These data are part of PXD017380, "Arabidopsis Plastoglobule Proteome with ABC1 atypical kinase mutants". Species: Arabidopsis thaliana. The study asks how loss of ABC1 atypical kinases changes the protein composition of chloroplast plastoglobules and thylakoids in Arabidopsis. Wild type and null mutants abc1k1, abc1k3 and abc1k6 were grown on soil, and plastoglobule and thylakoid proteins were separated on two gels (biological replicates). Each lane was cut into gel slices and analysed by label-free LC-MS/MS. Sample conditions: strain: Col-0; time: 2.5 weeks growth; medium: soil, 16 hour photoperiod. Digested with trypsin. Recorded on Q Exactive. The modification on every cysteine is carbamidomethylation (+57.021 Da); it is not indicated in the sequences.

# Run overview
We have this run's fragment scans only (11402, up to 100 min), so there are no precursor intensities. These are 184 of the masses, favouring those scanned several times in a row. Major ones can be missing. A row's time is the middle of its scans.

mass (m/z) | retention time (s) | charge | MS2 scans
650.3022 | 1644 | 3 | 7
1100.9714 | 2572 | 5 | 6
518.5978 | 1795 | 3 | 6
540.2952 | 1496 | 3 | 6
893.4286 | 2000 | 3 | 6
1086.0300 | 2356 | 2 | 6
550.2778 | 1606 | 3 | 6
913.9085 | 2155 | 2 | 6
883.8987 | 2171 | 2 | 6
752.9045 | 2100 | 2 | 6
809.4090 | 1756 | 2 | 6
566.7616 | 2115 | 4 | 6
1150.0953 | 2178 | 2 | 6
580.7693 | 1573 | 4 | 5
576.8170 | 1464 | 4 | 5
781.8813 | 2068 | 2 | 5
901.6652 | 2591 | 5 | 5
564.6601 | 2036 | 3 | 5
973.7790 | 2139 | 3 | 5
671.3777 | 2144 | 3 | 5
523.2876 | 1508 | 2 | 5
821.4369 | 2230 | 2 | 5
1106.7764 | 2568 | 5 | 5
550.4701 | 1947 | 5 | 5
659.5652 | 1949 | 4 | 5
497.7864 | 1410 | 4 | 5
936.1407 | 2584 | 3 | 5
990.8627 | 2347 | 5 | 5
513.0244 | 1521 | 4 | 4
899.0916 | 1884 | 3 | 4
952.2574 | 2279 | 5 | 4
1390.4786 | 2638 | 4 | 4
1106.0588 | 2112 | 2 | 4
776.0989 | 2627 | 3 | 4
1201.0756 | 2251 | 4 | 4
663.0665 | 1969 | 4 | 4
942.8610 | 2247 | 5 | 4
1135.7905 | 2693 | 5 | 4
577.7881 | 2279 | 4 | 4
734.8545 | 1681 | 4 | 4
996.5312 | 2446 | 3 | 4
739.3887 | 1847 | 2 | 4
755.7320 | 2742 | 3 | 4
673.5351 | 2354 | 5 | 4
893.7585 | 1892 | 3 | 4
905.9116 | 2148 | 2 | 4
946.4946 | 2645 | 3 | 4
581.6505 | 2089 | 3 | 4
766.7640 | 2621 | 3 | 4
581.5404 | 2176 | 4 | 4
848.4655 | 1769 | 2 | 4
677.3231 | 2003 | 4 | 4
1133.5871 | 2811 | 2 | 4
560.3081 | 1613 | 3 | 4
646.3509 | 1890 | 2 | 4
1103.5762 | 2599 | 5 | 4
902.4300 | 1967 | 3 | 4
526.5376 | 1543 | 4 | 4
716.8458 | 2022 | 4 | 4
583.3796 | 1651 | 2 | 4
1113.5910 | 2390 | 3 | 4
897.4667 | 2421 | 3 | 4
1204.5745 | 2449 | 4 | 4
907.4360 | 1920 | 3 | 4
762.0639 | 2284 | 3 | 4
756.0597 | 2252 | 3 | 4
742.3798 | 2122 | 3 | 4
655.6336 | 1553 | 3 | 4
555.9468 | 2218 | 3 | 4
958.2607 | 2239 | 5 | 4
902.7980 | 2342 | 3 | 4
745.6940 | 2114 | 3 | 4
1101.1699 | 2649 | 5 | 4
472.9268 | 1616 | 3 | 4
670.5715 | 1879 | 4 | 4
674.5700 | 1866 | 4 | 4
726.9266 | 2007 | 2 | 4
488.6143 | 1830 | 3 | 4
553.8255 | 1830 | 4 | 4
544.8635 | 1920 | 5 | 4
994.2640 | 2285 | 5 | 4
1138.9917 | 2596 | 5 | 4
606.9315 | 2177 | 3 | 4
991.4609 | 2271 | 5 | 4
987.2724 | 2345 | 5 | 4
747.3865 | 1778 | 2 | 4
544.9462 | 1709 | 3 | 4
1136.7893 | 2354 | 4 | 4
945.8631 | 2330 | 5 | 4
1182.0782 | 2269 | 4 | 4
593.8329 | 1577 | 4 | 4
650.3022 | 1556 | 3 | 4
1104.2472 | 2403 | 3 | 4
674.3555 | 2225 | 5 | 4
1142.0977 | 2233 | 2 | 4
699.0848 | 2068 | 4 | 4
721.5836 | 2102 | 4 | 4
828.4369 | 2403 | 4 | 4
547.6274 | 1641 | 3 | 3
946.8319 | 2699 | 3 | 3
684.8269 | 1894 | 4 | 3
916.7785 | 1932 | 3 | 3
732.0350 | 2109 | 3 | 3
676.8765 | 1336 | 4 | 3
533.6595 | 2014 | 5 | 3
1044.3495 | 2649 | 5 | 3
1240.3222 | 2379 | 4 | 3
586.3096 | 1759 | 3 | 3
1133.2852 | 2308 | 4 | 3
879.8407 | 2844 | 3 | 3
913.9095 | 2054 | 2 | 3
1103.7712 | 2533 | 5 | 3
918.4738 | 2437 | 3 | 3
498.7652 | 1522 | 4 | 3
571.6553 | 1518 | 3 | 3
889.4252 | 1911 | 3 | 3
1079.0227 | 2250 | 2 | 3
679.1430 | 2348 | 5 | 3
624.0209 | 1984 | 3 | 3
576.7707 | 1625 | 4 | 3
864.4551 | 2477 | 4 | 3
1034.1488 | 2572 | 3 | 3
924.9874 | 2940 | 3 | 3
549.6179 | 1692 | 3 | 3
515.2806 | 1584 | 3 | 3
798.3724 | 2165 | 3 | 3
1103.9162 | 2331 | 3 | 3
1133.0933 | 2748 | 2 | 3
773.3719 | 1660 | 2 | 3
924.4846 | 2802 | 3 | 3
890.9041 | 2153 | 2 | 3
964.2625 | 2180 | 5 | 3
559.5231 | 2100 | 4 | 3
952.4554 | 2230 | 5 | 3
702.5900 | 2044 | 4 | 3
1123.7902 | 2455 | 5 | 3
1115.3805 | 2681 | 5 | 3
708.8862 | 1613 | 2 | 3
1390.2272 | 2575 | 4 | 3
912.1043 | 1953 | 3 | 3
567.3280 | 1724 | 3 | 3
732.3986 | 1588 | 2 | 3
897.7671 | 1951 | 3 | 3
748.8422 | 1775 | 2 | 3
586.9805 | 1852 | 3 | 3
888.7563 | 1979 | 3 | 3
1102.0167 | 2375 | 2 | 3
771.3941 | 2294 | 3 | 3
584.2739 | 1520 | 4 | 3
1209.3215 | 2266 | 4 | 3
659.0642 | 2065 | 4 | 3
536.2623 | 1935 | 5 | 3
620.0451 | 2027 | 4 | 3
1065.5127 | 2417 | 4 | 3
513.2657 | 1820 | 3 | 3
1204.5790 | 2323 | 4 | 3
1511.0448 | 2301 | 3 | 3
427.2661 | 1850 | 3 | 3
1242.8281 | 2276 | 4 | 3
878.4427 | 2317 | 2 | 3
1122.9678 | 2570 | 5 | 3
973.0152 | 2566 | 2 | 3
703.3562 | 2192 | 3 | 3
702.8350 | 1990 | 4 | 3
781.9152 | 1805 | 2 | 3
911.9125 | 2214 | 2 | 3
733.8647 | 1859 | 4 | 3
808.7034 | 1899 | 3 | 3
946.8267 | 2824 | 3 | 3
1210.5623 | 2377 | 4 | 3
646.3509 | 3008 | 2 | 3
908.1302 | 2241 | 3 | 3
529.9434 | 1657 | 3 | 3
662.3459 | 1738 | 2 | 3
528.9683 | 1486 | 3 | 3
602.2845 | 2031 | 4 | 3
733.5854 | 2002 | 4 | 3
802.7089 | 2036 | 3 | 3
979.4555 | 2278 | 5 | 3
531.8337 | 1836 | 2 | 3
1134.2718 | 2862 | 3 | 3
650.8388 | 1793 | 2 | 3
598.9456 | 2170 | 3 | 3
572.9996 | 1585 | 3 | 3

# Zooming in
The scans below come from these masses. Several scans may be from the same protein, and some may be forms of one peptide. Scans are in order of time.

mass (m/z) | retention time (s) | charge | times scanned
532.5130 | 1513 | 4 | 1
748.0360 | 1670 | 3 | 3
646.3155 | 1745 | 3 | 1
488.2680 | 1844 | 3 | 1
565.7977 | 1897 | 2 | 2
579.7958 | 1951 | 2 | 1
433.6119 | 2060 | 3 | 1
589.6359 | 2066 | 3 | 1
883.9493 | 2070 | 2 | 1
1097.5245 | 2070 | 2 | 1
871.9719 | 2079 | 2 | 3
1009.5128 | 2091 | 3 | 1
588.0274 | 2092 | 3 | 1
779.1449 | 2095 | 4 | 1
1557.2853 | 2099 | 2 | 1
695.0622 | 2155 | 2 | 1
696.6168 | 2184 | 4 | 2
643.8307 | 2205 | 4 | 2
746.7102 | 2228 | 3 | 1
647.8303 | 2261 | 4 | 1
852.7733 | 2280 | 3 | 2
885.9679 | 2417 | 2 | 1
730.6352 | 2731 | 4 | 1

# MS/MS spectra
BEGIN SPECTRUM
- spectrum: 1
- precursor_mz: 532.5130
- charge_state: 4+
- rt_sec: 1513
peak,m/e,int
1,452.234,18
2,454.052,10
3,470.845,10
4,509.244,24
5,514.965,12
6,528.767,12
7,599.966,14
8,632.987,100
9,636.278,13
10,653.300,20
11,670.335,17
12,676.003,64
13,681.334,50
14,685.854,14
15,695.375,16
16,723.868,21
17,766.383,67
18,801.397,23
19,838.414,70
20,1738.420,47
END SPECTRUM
Top candidate: TEVEYGRRPESGLGSGYGGR
Match confidence: probable
Alternatives: none close
Source protein: Uncharacterized protein At5g39570 (At5g39570, Q9FKA5)
Ion assignments:
452.234  y4
509.244  y5 +G
653.300  y7 +GS
766.383  y8 +L
599.966  y17+++
632.987  y18+++ +V
676.003  y19+++ +E
681.334  b12++
838.414  b16++
636.278  y7-NH3
801.397  b15-NH3++

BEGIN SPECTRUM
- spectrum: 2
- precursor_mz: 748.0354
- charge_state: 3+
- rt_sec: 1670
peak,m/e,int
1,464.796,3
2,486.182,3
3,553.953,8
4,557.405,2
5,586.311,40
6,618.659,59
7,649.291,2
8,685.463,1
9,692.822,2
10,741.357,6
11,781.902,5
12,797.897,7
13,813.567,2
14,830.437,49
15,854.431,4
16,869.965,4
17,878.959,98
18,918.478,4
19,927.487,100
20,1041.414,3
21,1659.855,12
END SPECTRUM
Top candidate: GESDPPPSSSGSGGDDKQIALLK
Match confidence: probable
Alternatives: none close
Source protein: Plastid-lipid-associated protein 6, chloroplastic (PAP6, Q9LW57)
Ion assignments:
557.405  y5
685.463  y6 +Q
813.567  y7 +K
464.796  y8++ +D
781.902  y16++
1659.855  y17 +P
830.437  y17++
878.959  y18++ +P
927.487  y19++ +P
486.182  b5
869.965  y18-H2O++
918.478  y19-H2O++

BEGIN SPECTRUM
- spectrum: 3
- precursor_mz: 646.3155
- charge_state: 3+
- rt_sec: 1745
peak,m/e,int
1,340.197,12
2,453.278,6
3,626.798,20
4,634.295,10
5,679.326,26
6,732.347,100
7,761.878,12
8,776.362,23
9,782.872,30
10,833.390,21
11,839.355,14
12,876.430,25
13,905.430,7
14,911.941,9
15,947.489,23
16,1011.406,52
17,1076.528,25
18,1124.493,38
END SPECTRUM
Top candidate: ASITTPNKLGDCPFCQK
Match confidence: confident
Alternatives: none close
Source protein: Glutathione S-transferase DHAR3, chloroplastic (DHAR3, Q8LE52)
Ion assignments:
679.326  y5
839.355  y6 +C
1011.406  y8 +GD
1124.493  y9 +L
626.798  y10++ +K
732.347  y12++ +PN
782.872  y13++ +T
833.390  y14++ +T
340.197  internal PNK

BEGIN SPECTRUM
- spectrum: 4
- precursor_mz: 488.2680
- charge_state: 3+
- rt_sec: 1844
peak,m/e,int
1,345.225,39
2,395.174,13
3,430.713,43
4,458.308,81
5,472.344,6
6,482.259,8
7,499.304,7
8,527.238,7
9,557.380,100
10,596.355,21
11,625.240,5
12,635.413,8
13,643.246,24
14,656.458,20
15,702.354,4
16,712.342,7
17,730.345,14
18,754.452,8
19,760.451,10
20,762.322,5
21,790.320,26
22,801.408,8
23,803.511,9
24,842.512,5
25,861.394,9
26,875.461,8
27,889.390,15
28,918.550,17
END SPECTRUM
Top candidate: QCAGKDFVVLVAR
Match confidence: confident
Alternatives: none close
Source protein: Allene oxide synthase, chloroplastic (CYP74A, Q96242)
Ion assignments:
345.225  y3 +VAR
458.308  y4 +L
557.380  y5 +V
656.458  y6 +V
803.511  y7 +F
918.550  y8 +D
527.238  b5-H2O
643.246  b6-NH3
790.320  b7-NH3
395.174  b7-H2O++
889.390  b8-NH3
482.259  p-H2O+++

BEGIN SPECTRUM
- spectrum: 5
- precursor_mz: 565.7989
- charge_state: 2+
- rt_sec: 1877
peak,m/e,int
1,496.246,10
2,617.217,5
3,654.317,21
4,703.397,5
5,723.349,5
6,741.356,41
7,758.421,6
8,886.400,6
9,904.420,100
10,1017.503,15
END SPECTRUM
Top candidate: LLYSSAFSSR
Match confidence: confident
Alternatives: none close
Source protein: Plastid-lipid-associated protein 6, chloroplastic (PAP6, Q9LW57)
Ion assignments:
654.317  y6
741.356  y7 +S
904.420  y8 +Y
1017.503  y9 +L
723.349  y7-H2O
886.400  y8-H2O

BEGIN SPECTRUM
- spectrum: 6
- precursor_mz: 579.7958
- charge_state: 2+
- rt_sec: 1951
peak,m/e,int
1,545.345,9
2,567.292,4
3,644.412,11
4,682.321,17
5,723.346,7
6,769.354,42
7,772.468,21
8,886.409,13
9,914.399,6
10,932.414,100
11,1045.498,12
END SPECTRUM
Against scan 5, the neutral mass is about 27.99 Da heavier. Shifted by that mass: scan 5's y6 to 682.321, y7 to 769.354, y8 to 932.414, y9 to 1045.498.
Top candidate: LLYSS[+27.9949]AFSSR
Match confidence: likely
Alternatives: none close
Source protein: Plastid-lipid-associated protein 6, chloroplastic (PAP6, Q9LW57), if the peptide is right
Ion assignments:
567.292  y5
682.321  y6 +S[+27.9949]
769.354  y7 +S
932.414  y8 +Y
1045.498  y9 +L
914.399  y8-H2O

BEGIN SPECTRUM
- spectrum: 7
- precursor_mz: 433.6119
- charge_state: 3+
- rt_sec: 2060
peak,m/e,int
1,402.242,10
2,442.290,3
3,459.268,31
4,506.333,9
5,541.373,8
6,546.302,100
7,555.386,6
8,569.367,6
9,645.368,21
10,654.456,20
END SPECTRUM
Top candidate: LKLLSVVSGLNR
Match confidence: probable
Alternatives: none close
Source protein: Plastid-lipid-associated protein 6, chloroplastic (PAP6, Q9LW57)
Ion assignments:
402.242  y3 +LNR
459.268  y4 +G
546.302  y5 +S
645.368  y6 +V
555.386  b5
654.456  b6 +V

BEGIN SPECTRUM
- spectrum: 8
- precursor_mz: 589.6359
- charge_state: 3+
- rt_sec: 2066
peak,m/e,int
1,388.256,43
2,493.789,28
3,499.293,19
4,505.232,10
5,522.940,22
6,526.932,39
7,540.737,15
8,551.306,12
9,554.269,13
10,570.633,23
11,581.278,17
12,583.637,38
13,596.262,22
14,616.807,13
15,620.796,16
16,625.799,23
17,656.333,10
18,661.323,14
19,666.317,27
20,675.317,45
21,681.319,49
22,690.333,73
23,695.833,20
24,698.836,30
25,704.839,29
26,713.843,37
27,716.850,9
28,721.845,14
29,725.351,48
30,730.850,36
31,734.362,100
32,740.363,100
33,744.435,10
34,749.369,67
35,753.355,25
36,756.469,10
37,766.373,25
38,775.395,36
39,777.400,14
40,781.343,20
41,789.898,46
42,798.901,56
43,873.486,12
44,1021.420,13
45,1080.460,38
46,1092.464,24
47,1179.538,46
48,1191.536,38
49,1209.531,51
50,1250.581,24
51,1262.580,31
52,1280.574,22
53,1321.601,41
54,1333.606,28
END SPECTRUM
Top candidate: GLVASVDDLERAEVAAK, carrying an aluminium ion in place of three protons (+23.958 Da) at an undetermined site
Match confidence: probable
Alternatives: none close
Source protein: Plastid-lipid-associated protein 6, chloroplastic (PAP6, Q9LW57)
Ion assignments:
388.256  y4
744.435  y7 +RAE
873.486  y8 +E
493.789  y9++ +L
551.306  y10++ +D
620.796  y11++ +D[+23.9581]
713.843  y13++ +SV
749.369  y14++ +A
798.901  y15++ +V
570.633  y16+++ +L
666.317  b7
781.343  b8 +D
1179.538  b11 +LER
1250.581  b12 +A
625.799  b12++
690.333  b13++ +E
775.395  b15++ +VA
499.293  y5-H2O
661.323  y12-H2O++
704.839  y13-H2O++
740.363  y14-H2O++
789.898  y15-H2O++
581.278  b11-H2O++
616.807  b12-H2O++
681.319  b13-H2O++
730.850  b14-H2O++
766.373  b15-H2O++
583.637  p-H2O+++

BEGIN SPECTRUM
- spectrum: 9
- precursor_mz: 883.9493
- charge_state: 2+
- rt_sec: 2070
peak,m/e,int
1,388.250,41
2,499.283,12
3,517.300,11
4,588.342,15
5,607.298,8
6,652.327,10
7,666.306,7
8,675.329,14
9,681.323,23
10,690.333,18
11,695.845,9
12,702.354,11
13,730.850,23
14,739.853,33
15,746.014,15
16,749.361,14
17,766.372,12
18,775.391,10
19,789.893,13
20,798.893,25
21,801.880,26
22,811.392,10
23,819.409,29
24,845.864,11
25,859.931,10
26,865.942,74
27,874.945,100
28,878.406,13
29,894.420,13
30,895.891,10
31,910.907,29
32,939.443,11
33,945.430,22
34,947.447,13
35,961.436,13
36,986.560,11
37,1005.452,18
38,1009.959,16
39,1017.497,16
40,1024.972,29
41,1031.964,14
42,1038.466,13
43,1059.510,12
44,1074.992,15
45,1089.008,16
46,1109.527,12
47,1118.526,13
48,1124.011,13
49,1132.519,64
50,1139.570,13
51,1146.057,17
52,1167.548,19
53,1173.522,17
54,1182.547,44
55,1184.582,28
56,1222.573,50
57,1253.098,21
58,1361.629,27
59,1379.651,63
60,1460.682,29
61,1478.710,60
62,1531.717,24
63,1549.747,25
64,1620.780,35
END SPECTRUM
Same neutral mass as scan 8, at another charge and at about the same time. Recurring here: that scan's b7, b13++, b15++, y4, y14++ and y15++.
Top candidate: GLVASVDDLERAEVAAK, carrying an aluminium ion in place of three protons (+23.958 Da) at an undetermined site
Match confidence: probable
Alternatives: none close
Source protein: Plastid-lipid-associated protein 6, chloroplastic (PAP6, Q9LW57)
Ion assignments:
388.250  y4
517.300  y5 +E
588.342  y6 +A
986.560  y9 +LER
749.361  y14++
798.893  y15++ +V
666.306  b7
894.420  b9 +DL
1379.651  b13
690.333  b13++
1478.710  b14 +V
739.853  b14++
1549.747  b15 +A
775.391  b15++
1620.780  b16 +A
499.283  y5-H2O
1222.573  y11-H2O
789.893  y15-H2O++
1005.452  b10-H2O
1361.629  b13-H2O
681.323  b13-H2O++
1460.682  b14-H2O
730.850  b14-H2O++
1531.717  b15-H2O
766.372  b15-H2O++
801.880  b16-H2O++
874.945  p-H2O++

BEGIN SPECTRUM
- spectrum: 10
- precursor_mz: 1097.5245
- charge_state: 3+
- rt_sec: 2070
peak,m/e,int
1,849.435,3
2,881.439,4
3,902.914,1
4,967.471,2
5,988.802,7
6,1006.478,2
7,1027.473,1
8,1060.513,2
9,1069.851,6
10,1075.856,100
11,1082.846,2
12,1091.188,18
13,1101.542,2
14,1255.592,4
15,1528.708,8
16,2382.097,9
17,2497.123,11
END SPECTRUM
Top candidate: LPDSFRPSSNPGTGDFEVTYVDDTM[+15.9949]RITR picked at isotope +1
Match confidence: possible
Alternatives: none close
Source protein: Plastid-lipid-associated protein 6, chloroplastic (PAP6, Q9LW57), if the peptide is right
Ion assignments:
881.439  y14++
988.802  y26+++
1101.542  b10
1528.708  b15
902.914  b17++ +FE
2382.097  b22
2497.123  b23 +D
849.435  y14-CH4SO++
1075.856  p-CH4SO+++
1091.188  p-H2O+++

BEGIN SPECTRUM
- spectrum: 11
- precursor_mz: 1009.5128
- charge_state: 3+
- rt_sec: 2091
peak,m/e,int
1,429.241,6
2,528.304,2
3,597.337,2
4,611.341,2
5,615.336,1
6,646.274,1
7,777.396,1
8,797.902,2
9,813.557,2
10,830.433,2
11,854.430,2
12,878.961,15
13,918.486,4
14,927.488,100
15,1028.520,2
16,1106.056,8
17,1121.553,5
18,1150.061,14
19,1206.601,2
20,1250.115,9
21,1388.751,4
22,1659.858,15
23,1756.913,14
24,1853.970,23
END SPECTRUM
Against scan 2, this peptide measures about 784.43 Da heavier. Shared peaks include that scan's y7, y17, y17++, y18++ and y19++.
Top candidate: SLVEVSIGGESDPPPSSSGSGGDDKQIALLK
Match confidence: probable
Alternatives: none close
Source protein: Plastid-lipid-associated protein 6, chloroplastic (PAP6, Q9LW57)
Ion assignments:
813.557  y7
1388.751  y14
1659.858  y17 +PSS
830.433  y17++
1756.913  y18 +P
878.961  y18++
1853.970  y19 +P
927.488  y19++
1028.520  y21++ +SD
1121.553  y23++ +GE
1150.061  y24++ +G
1206.601  y25++ +I
1250.115  y26++ +S
528.304  b5
615.336  b6 +S
918.486  y19-H2O++

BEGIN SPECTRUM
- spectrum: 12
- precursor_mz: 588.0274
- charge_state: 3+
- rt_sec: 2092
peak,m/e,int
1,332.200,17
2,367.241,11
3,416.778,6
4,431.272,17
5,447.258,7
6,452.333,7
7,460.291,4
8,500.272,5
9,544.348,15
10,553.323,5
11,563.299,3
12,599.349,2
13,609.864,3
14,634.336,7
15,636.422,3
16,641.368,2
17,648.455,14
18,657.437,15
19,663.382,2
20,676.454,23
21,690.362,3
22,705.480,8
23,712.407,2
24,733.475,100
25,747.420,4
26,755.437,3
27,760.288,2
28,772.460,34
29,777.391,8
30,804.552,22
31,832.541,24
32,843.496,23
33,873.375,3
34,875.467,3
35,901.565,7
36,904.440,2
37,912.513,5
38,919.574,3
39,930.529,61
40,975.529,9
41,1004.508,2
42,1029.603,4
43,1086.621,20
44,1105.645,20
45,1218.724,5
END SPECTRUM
Top candidate: LRPIPVGVSADLLVGQK
Match confidence: confident
Alternatives: none close
Source protein: Protease Do-like 1, chloroplastic (DEGP1, O22609)
Ion assignments:
544.348  y5
657.437  y6 +L
772.460  y7 +D
843.496  y8 +A
930.529  y9 +S
1029.603  y10 +V
1086.621  y11 +G
367.241  b3 +LRP
676.454  b6 +IPV
733.475  b7 +G
832.541  b8 +V
416.778  b8++
919.574  b9 +S
460.291  b9++
1105.645  b11 +AD
553.323  b11++
1218.724  b12 +L
609.864  b12++
755.437  y7-NH3
912.513  y9-H2O
901.565  b9-H2O
648.455  a6
705.480  a7
804.552  a8
Probably mixed in: VVDLLAPYQR (2+), giving y4 563.299, y5 634.336, y6 747.420, y8 975.529

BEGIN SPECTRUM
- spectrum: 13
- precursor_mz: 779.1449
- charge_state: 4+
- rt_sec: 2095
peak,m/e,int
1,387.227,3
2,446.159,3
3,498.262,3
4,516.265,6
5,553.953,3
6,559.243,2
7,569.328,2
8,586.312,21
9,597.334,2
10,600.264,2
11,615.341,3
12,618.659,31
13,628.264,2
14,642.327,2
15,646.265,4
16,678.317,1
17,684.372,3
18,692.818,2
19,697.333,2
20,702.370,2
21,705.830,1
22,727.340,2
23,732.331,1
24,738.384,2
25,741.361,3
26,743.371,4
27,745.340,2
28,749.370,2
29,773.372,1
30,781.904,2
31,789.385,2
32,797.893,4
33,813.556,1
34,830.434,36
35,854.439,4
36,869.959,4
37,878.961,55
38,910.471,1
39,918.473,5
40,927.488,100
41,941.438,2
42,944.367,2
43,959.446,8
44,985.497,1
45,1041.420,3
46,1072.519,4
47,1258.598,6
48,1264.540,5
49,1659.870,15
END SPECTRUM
Against scan 11, this peptide measures about 87.03 Da heavier. The peaks in common include that scan's y7, y17, y17++, y18++ and y19++. Moved by the same mass: scan 11's b5 to 615.341 (b6 here), b6 to 702.370 (b7 here).
Top candidate: SSLVEVSIGGESDPPPSSSGSGGDDKQIALLK
Match confidence: probable
Alternatives: none close
Source protein: Plastid-lipid-associated protein 6, chloroplastic (PAP6, Q9LW57)
Ion assignments:
813.556  y7
738.384  y15++
781.904  y16++ +S
1659.870  y17 +P
830.434  y17++
553.953  y17+++
878.961  y18++ +P
586.312  y18+++
927.488  y19++ +P
618.659  y19+++
387.227  b4
516.265  b5 +E
615.341  b6 +V
702.370  b7 +S
869.959  y18-H2O++
918.473  y19-H2O++
498.262  b5-H2O
597.334  b6-H2O

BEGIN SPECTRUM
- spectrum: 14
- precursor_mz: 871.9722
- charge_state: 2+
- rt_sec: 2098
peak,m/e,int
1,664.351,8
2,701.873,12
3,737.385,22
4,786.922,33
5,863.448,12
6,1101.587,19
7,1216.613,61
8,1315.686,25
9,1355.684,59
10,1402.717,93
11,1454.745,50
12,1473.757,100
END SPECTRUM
Against scan 9, the neutral mass is about 23.95 Da lighter. Shifted by that mass, divided by the ion's charge: that scan's b13 to 1355.684, b14 to 1454.745, y14++ to 737.385, y15++ to 786.922.
Top candidate: GLVASVDDLERAEVAAK
Match confidence: confident
Alternatives: none close
Source protein: Plastid-lipid-associated protein 6, chloroplastic (PAP6, Q9LW57)
Ion assignments:
1101.587  y10
1216.613  y11 +D
1315.686  y12 +V
1402.717  y13 +S
701.873  y13++
1473.757  y14 +A
737.385  y14++
786.922  y15++ +V
1355.684  b13
1454.745  b14 +V
863.448  p-NH3++

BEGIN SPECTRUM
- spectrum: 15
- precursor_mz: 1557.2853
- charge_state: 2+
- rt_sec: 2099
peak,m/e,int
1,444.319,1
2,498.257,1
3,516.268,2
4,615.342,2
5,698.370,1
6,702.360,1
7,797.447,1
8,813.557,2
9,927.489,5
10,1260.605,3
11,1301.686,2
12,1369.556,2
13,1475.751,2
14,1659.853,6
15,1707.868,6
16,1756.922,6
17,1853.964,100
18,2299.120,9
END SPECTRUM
The same neutral mass as scan 13, in a different charge state and at about the same time. Shared peaks include that scan's b5, b6, b7, y7, y17 and y19++.
Top candidate: SSLVEVSIGGESDPPPSSSGSGGDDKQIALLK
Match confidence: probable
Alternatives: none close
Source protein: Plastid-lipid-associated protein 6, chloroplastic (PAP6, Q9LW57)
Ion assignments:
444.319  y4
813.557  y7 +KQI
1301.686  y13
1475.751  y15 +SS
1659.853  y17 +PS
1756.922  y18 +P
1853.964  y19 +P
927.489  y19++
2299.120  y24
516.268  b5
615.342  b6 +V
702.360  b7 +S
1260.605  b13
498.257  b5-H2O
797.447  b8-H2O

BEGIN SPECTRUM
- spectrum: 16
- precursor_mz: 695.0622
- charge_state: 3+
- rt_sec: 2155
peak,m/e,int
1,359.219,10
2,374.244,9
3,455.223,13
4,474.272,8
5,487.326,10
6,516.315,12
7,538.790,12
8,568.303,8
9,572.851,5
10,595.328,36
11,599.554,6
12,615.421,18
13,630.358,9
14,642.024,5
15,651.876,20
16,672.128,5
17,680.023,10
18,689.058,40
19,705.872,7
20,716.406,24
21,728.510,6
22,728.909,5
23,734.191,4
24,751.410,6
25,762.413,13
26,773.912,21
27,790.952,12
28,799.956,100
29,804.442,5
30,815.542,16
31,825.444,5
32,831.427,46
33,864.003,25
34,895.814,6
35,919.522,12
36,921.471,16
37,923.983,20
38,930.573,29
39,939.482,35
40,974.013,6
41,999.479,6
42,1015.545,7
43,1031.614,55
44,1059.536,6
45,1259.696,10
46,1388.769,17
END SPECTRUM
Top candidate: EVQKPLEDITDSLKIAGVK
Match confidence: confident
Alternatives: none close
Source protein: Peptidyl-prolyl cis-trans isomerase CYP38, chloroplastic (CYP38, Q9SSA5)
Ion assignments:
374.244  y4
487.326  y5 +I
615.421  y6 +K
728.510  y7 +L
815.542  y8 +S
930.573  y9 +D
1031.614  y10 +T
516.315  y10++
572.851  y11++ +I
630.358  y12++ +D
1388.769  y13 +E
799.956  y15++ +PL
864.003  y16++ +K
939.482  b8
790.952  y15-H2O++
919.522  y17-NH3++
921.471  b8-H2O
568.303  b10-H2O++
689.058  p-H2O+++

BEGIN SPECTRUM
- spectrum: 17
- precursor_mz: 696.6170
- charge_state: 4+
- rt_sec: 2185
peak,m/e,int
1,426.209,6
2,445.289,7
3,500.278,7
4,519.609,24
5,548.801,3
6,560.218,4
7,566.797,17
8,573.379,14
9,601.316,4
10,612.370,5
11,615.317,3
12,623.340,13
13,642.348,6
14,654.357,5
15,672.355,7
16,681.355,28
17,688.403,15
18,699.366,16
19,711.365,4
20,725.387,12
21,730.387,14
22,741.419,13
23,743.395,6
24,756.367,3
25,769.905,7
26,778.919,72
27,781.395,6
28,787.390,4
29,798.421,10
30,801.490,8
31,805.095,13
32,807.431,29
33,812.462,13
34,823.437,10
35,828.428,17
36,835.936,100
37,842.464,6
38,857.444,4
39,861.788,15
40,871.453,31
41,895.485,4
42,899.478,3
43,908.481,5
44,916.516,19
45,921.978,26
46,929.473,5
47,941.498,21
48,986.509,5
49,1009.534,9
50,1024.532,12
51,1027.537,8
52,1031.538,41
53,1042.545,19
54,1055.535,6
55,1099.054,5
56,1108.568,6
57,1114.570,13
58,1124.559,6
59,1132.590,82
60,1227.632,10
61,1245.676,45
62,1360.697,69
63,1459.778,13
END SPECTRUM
Top candidate: AEVAAKELETAGGPVDLTDDLDKLQGK
Match confidence: confident
Alternatives: none close
Source protein: Plastid-lipid-associated protein 6, chloroplastic (PAP6, Q9LW57)
Ion assignments:
573.379  y5
688.403  y6 +D
801.490  y7 +L
916.516  y8 +D
1031.538  y9 +D
1132.590  y10 +T
566.797  y10++
1245.676  y11 +L
623.340  y11++
1360.697  y12 +D
1459.778  y13 +V
730.387  y13++
778.919  y14++ +P
519.609  y14+++
807.431  y15++ +G
835.936  y16++ +G
871.453  y17++ +A
921.978  y18++ +T
986.509  y19++ +E
781.395  y22+++ +KEL
805.095  y23+++ +A
861.788  y25+++ +VA
699.366  b7
812.462  b8 +L
941.498  b9 +E
1042.545  b10 +T
1227.632  b13 +AGG
899.478  y8-NH3
1114.570  y10-H2O
769.905  y14-H2O++
798.421  y15-H2O++
1099.054  y21-NH3++
681.355  b7-H2O
1024.532  b10-H2O

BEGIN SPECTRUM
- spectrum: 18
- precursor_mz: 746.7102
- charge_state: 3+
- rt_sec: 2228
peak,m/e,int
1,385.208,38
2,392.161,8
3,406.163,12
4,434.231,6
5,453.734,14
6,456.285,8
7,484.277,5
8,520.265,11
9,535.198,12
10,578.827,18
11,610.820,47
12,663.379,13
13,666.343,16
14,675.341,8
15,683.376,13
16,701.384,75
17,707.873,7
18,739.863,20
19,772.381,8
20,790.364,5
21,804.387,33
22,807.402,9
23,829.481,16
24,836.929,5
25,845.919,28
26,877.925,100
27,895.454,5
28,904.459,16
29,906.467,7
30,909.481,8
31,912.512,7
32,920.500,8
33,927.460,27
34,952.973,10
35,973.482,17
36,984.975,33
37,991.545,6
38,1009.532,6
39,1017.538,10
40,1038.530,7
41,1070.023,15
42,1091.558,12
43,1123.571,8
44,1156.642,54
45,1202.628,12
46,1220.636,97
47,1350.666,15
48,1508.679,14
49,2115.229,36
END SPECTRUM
Top candidate: VGLDVFEEEPFM[+15.9949]KPGLADTK
Match confidence: confident
Alternatives: none close
Source protein: Glycerate dehydrogenase HPR, peroxisomal (HPR, Q9C9W5)
Ion assignments:
434.231  y4
701.384  y7 +PGL
829.481  y8 +K
1123.571  y10 +FM[+15.9949]
1220.636  y11 +P
610.820  y11++
675.341  y12++ +E
739.863  y13++ +E
804.387  y14++ +E
877.925  y15++ +F
927.460  y16++ +V
984.975  y17++ +D
1070.023  y19++ +GL
385.208  b4
484.277  b5 +V
683.376  y7-H2O
912.512  y9-CH4SO
1156.642  y11-CH4SO
1202.628  y11-H2O
666.343  y12-H2O++
845.919  y15-CH4SO++
895.454  y16-CH4SO++
952.973  y17-CH4SO++
456.285  a5
392.161  internal PFM[+15.9949]
406.163  internal FEE

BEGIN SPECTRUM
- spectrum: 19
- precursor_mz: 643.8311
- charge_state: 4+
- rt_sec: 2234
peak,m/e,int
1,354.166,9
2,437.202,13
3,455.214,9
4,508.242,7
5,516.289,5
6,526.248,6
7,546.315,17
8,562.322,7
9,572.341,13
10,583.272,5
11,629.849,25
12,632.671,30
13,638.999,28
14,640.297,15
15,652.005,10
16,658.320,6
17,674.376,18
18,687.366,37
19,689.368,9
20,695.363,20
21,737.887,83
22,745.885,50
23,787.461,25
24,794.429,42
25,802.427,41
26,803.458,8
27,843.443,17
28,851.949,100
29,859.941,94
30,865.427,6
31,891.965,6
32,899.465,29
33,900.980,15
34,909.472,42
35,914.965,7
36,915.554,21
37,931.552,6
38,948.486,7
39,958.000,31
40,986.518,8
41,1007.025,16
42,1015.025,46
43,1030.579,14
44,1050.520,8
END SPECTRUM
Top candidate: ELETAGGP[+15.9949]VDLTDDLDKLQGKWR
Match confidence: possible
Alternatives: none close
Source protein: Plastid-lipid-associated protein 6, chloroplastic (PAP6, Q9LW57), if the peptide is right
Ion assignments:
546.315  y4
674.376  y5 +Q
787.461  y6 +L
915.554  y7 +K
1030.579  y8 +D
572.341  y9++ +L
629.849  y10++ +D
687.366  y11++ +D
737.887  y12++ +T
794.429  y13++ +L
851.949  y14++ +D
958.000  y16++ +P[+15.9949]V
638.999  y16+++
986.518  y17++ +G
1015.025  y18++ +G
354.166  b3-H2O
455.214  b4-H2O
526.248  b5-H2O
583.272  b6-H2O
640.297  b7-H2O

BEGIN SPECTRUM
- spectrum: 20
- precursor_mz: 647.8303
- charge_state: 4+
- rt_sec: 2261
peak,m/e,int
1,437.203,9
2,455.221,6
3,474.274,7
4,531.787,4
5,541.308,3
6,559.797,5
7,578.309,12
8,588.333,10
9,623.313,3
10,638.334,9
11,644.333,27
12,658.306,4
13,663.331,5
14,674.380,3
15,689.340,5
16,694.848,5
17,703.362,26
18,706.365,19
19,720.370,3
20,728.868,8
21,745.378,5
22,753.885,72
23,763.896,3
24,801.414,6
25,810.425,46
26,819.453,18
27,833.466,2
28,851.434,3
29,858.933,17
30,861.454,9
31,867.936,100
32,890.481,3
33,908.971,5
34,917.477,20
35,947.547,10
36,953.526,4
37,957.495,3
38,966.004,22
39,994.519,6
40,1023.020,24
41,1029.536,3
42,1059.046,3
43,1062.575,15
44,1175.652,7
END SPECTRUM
Top candidate: ELETAGGPVDLTDDLDKLQGKW[+31.9898]R
Match confidence: probable
Alternatives: none close
Source protein: Plastid-lipid-associated protein 6, chloroplastic (PAP6, Q9LW57)
Ion assignments:
578.309  y4
706.365  y5 +Q
819.453  y6 +L
947.547  y7 +K
474.274  y7++
1062.575  y8 +D
531.787  y8++
1175.652  y9 +L
588.333  y9++
703.362  y11++ +DD
753.885  y12++ +T
810.425  y13++ +L
867.936  y14++ +D
917.477  y15++ +V
966.004  y16++ +P
644.333  y16+++
994.519  y17++ +G
663.331  y17+++
1023.020  y18++ +G
658.306  b7
689.340  y5-NH3
694.848  y11-NH3++
745.378  y12-NH3++
801.414  y13-H2O++
858.933  y14-H2O++
908.971  y15-NH3++
957.495  y16-NH3++
455.221  b4-H2O

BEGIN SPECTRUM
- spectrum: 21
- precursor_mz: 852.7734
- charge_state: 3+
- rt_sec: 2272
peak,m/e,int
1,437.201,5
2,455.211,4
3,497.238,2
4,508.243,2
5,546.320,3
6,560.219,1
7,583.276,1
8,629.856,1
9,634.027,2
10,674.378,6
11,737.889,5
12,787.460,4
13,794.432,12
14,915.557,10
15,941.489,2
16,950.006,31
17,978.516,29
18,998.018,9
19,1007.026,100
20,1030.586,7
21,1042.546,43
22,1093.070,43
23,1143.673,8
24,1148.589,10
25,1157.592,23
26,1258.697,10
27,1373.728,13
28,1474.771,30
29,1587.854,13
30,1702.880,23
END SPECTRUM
Relative to scan 20, the neutral mass is about 31.99 Da lighter. Moved by the same mass: scan 20's y4 to 546.320, y5 to 674.378, y6 to 787.460, y7 to 915.557, y8 to 1030.586.
Top candidate: ELETAGGPVDLTDDLDKLQGKWR
Match confidence: confident
Alternatives: none close
Source protein: Plastid-lipid-associated protein 6, chloroplastic (PAP6, Q9LW57)
Ion assignments:
546.320  y4
674.378  y5 +Q
787.460  y6 +L
915.557  y7 +K
1030.586  y8 +D
1143.673  y9 +L
1258.697  y10 +D
629.856  y10++
1373.728  y11 +D
1474.771  y12 +T
737.889  y12++
1587.854  y13 +L
794.432  y13++
1702.880  y14 +D
950.006  y16++ +PV
978.516  y17++ +G
1007.026  y18++ +G
1042.546  y19++ +A
1093.070  y20++ +T
1157.592  y21++ +E
941.489  y16-NH3++
998.018  y18-H2O++
1148.589  y21-H2O++
455.211  b4-H2O
583.276  b6-H2O

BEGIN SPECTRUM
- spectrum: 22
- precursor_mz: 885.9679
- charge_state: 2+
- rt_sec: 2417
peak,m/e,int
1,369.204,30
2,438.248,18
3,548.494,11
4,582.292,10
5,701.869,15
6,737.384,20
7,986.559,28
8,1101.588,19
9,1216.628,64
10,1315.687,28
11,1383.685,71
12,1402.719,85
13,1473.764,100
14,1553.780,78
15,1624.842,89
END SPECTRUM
Compared with scan 14, the neutral mass is about 27.99 Da heavier. Recurring here: scan 14's y10, y11, y12, y13, y13++, y14 and y14++. Shifted by that mass: that scan's b13 to 1383.685.
Top candidate: [+27.9949]-GLVASVDDLERAEVAAK
Match confidence: likely
Alternatives: none close
Source protein: Plastid-lipid-associated protein 6, chloroplastic (PAP6, Q9LW57), if the peptide is right
Ion assignments:
986.559  y9
1101.588  y10 +D
1216.628  y11 +D
1315.687  y12 +V
1402.719  y13 +S
701.869  y13++
1473.764  y14 +A
737.384  y14++
1383.685  b13
1553.780  b15 +VA
1624.842  b16 +A

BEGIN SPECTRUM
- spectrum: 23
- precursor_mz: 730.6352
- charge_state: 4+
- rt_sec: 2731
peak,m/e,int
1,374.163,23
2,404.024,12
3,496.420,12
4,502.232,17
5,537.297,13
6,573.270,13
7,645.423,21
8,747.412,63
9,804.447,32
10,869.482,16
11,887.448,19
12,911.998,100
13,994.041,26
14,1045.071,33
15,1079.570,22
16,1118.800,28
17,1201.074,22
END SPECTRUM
Top candidate: IFPEFQATYSELFDSLEKELSLKGK
Match confidence: possible
Alternatives: none close
Source protein: Allene oxide synthase, chloroplastic (CYP74A, Q96242), if the peptide is right
Ion assignments:
645.423  y6
747.412  y13++
911.998  y16++ +SEL
1079.570  y19++ +ATY
502.232  internal PEFQ
573.270  internal PEFQA

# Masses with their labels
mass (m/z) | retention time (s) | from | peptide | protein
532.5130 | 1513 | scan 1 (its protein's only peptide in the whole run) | TEVEYGRRPESGLGSGYGGR | At5g39570 (rests on one peptide)
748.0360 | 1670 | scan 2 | GESDPPPSSSGSGGDDKQIALLK | PAP6
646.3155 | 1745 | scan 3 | ASITTPNKLGDCPFCQK | DHAR3
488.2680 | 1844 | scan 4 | QCAGKDFVVLVAR | CYP74A
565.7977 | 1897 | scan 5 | LLYSSAFSSR | PAP6
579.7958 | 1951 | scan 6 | LLYSS[+27.9949]AFSSR (uncertain) | PAP6, if the peptide is right
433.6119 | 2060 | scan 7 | LKLLSVVSGLNR | PAP6
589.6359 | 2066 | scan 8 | GLVASVDDLERAEVAAK with an aluminium ion in place of three protons (+23.958 Da); the site is not settled | PAP6
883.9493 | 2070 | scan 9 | GLVASVDDLERAEVAAK plus an aluminium ion in place of three protons (+23.958 Da), site not determined | PAP6
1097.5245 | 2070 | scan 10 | LPDSFRPSSNPGTGDFEVTYVDDTM[+15.9949]RITR picked at isotope +1 (uncertain) | PAP6, if the peptide is right
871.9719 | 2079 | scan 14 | GLVASVDDLERAEVAAK | PAP6
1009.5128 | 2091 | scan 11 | SLVEVSIGGESDPPPSSSGSGGDDKQIALLK | PAP6
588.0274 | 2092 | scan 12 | LRPIPVGVSADLLVGQK | DEGP1
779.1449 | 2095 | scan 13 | SSLVEVSIGGESDPPPSSSGSGGDDKQIALLK | PAP6
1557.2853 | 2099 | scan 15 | SSLVEVSIGGESDPPPSSSGSGGDDKQIALLK | PAP6
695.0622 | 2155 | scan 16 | EVQKPLEDITDSLKIAGVK | CYP38
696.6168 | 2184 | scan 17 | AEVAAKELETAGGPVDLTDDLDKLQGK | PAP6
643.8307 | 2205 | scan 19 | ELETAGGP[+15.9949]VDLTDDLDKLQGKWR (only a guess) | PAP6, if the peptide is right
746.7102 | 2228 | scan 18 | VGLDVFEEEPFM[+15.9949]KPGLADTK | HPR
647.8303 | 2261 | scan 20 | ELETAGGPVDLTDDLDKLQGKW[+31.9898]R | PAP6
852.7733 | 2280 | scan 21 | ELETAGGPVDLTDDLDKLQGKWR | PAP6
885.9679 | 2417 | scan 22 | [+27.9949]-GLVASVDDLERAEVAAK (uncertain) | PAP6, if the peptide is right
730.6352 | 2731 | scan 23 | IFPEFQATYSELFDSLEKELSLKGK (uncertain) | CYP74A, if the peptide is right

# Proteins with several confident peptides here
- Scans 2, 5, 7, 8, 9, 11, 13, 14, 15, 17, 20 and 21: 8 peptides of Plastid-lipid-associated protein 6, chloroplastic (PAP6, Q9LW57). These scans cover residues 57-150 of its 284 residues. Scans 6, 10, 19 and 22 may belong here too.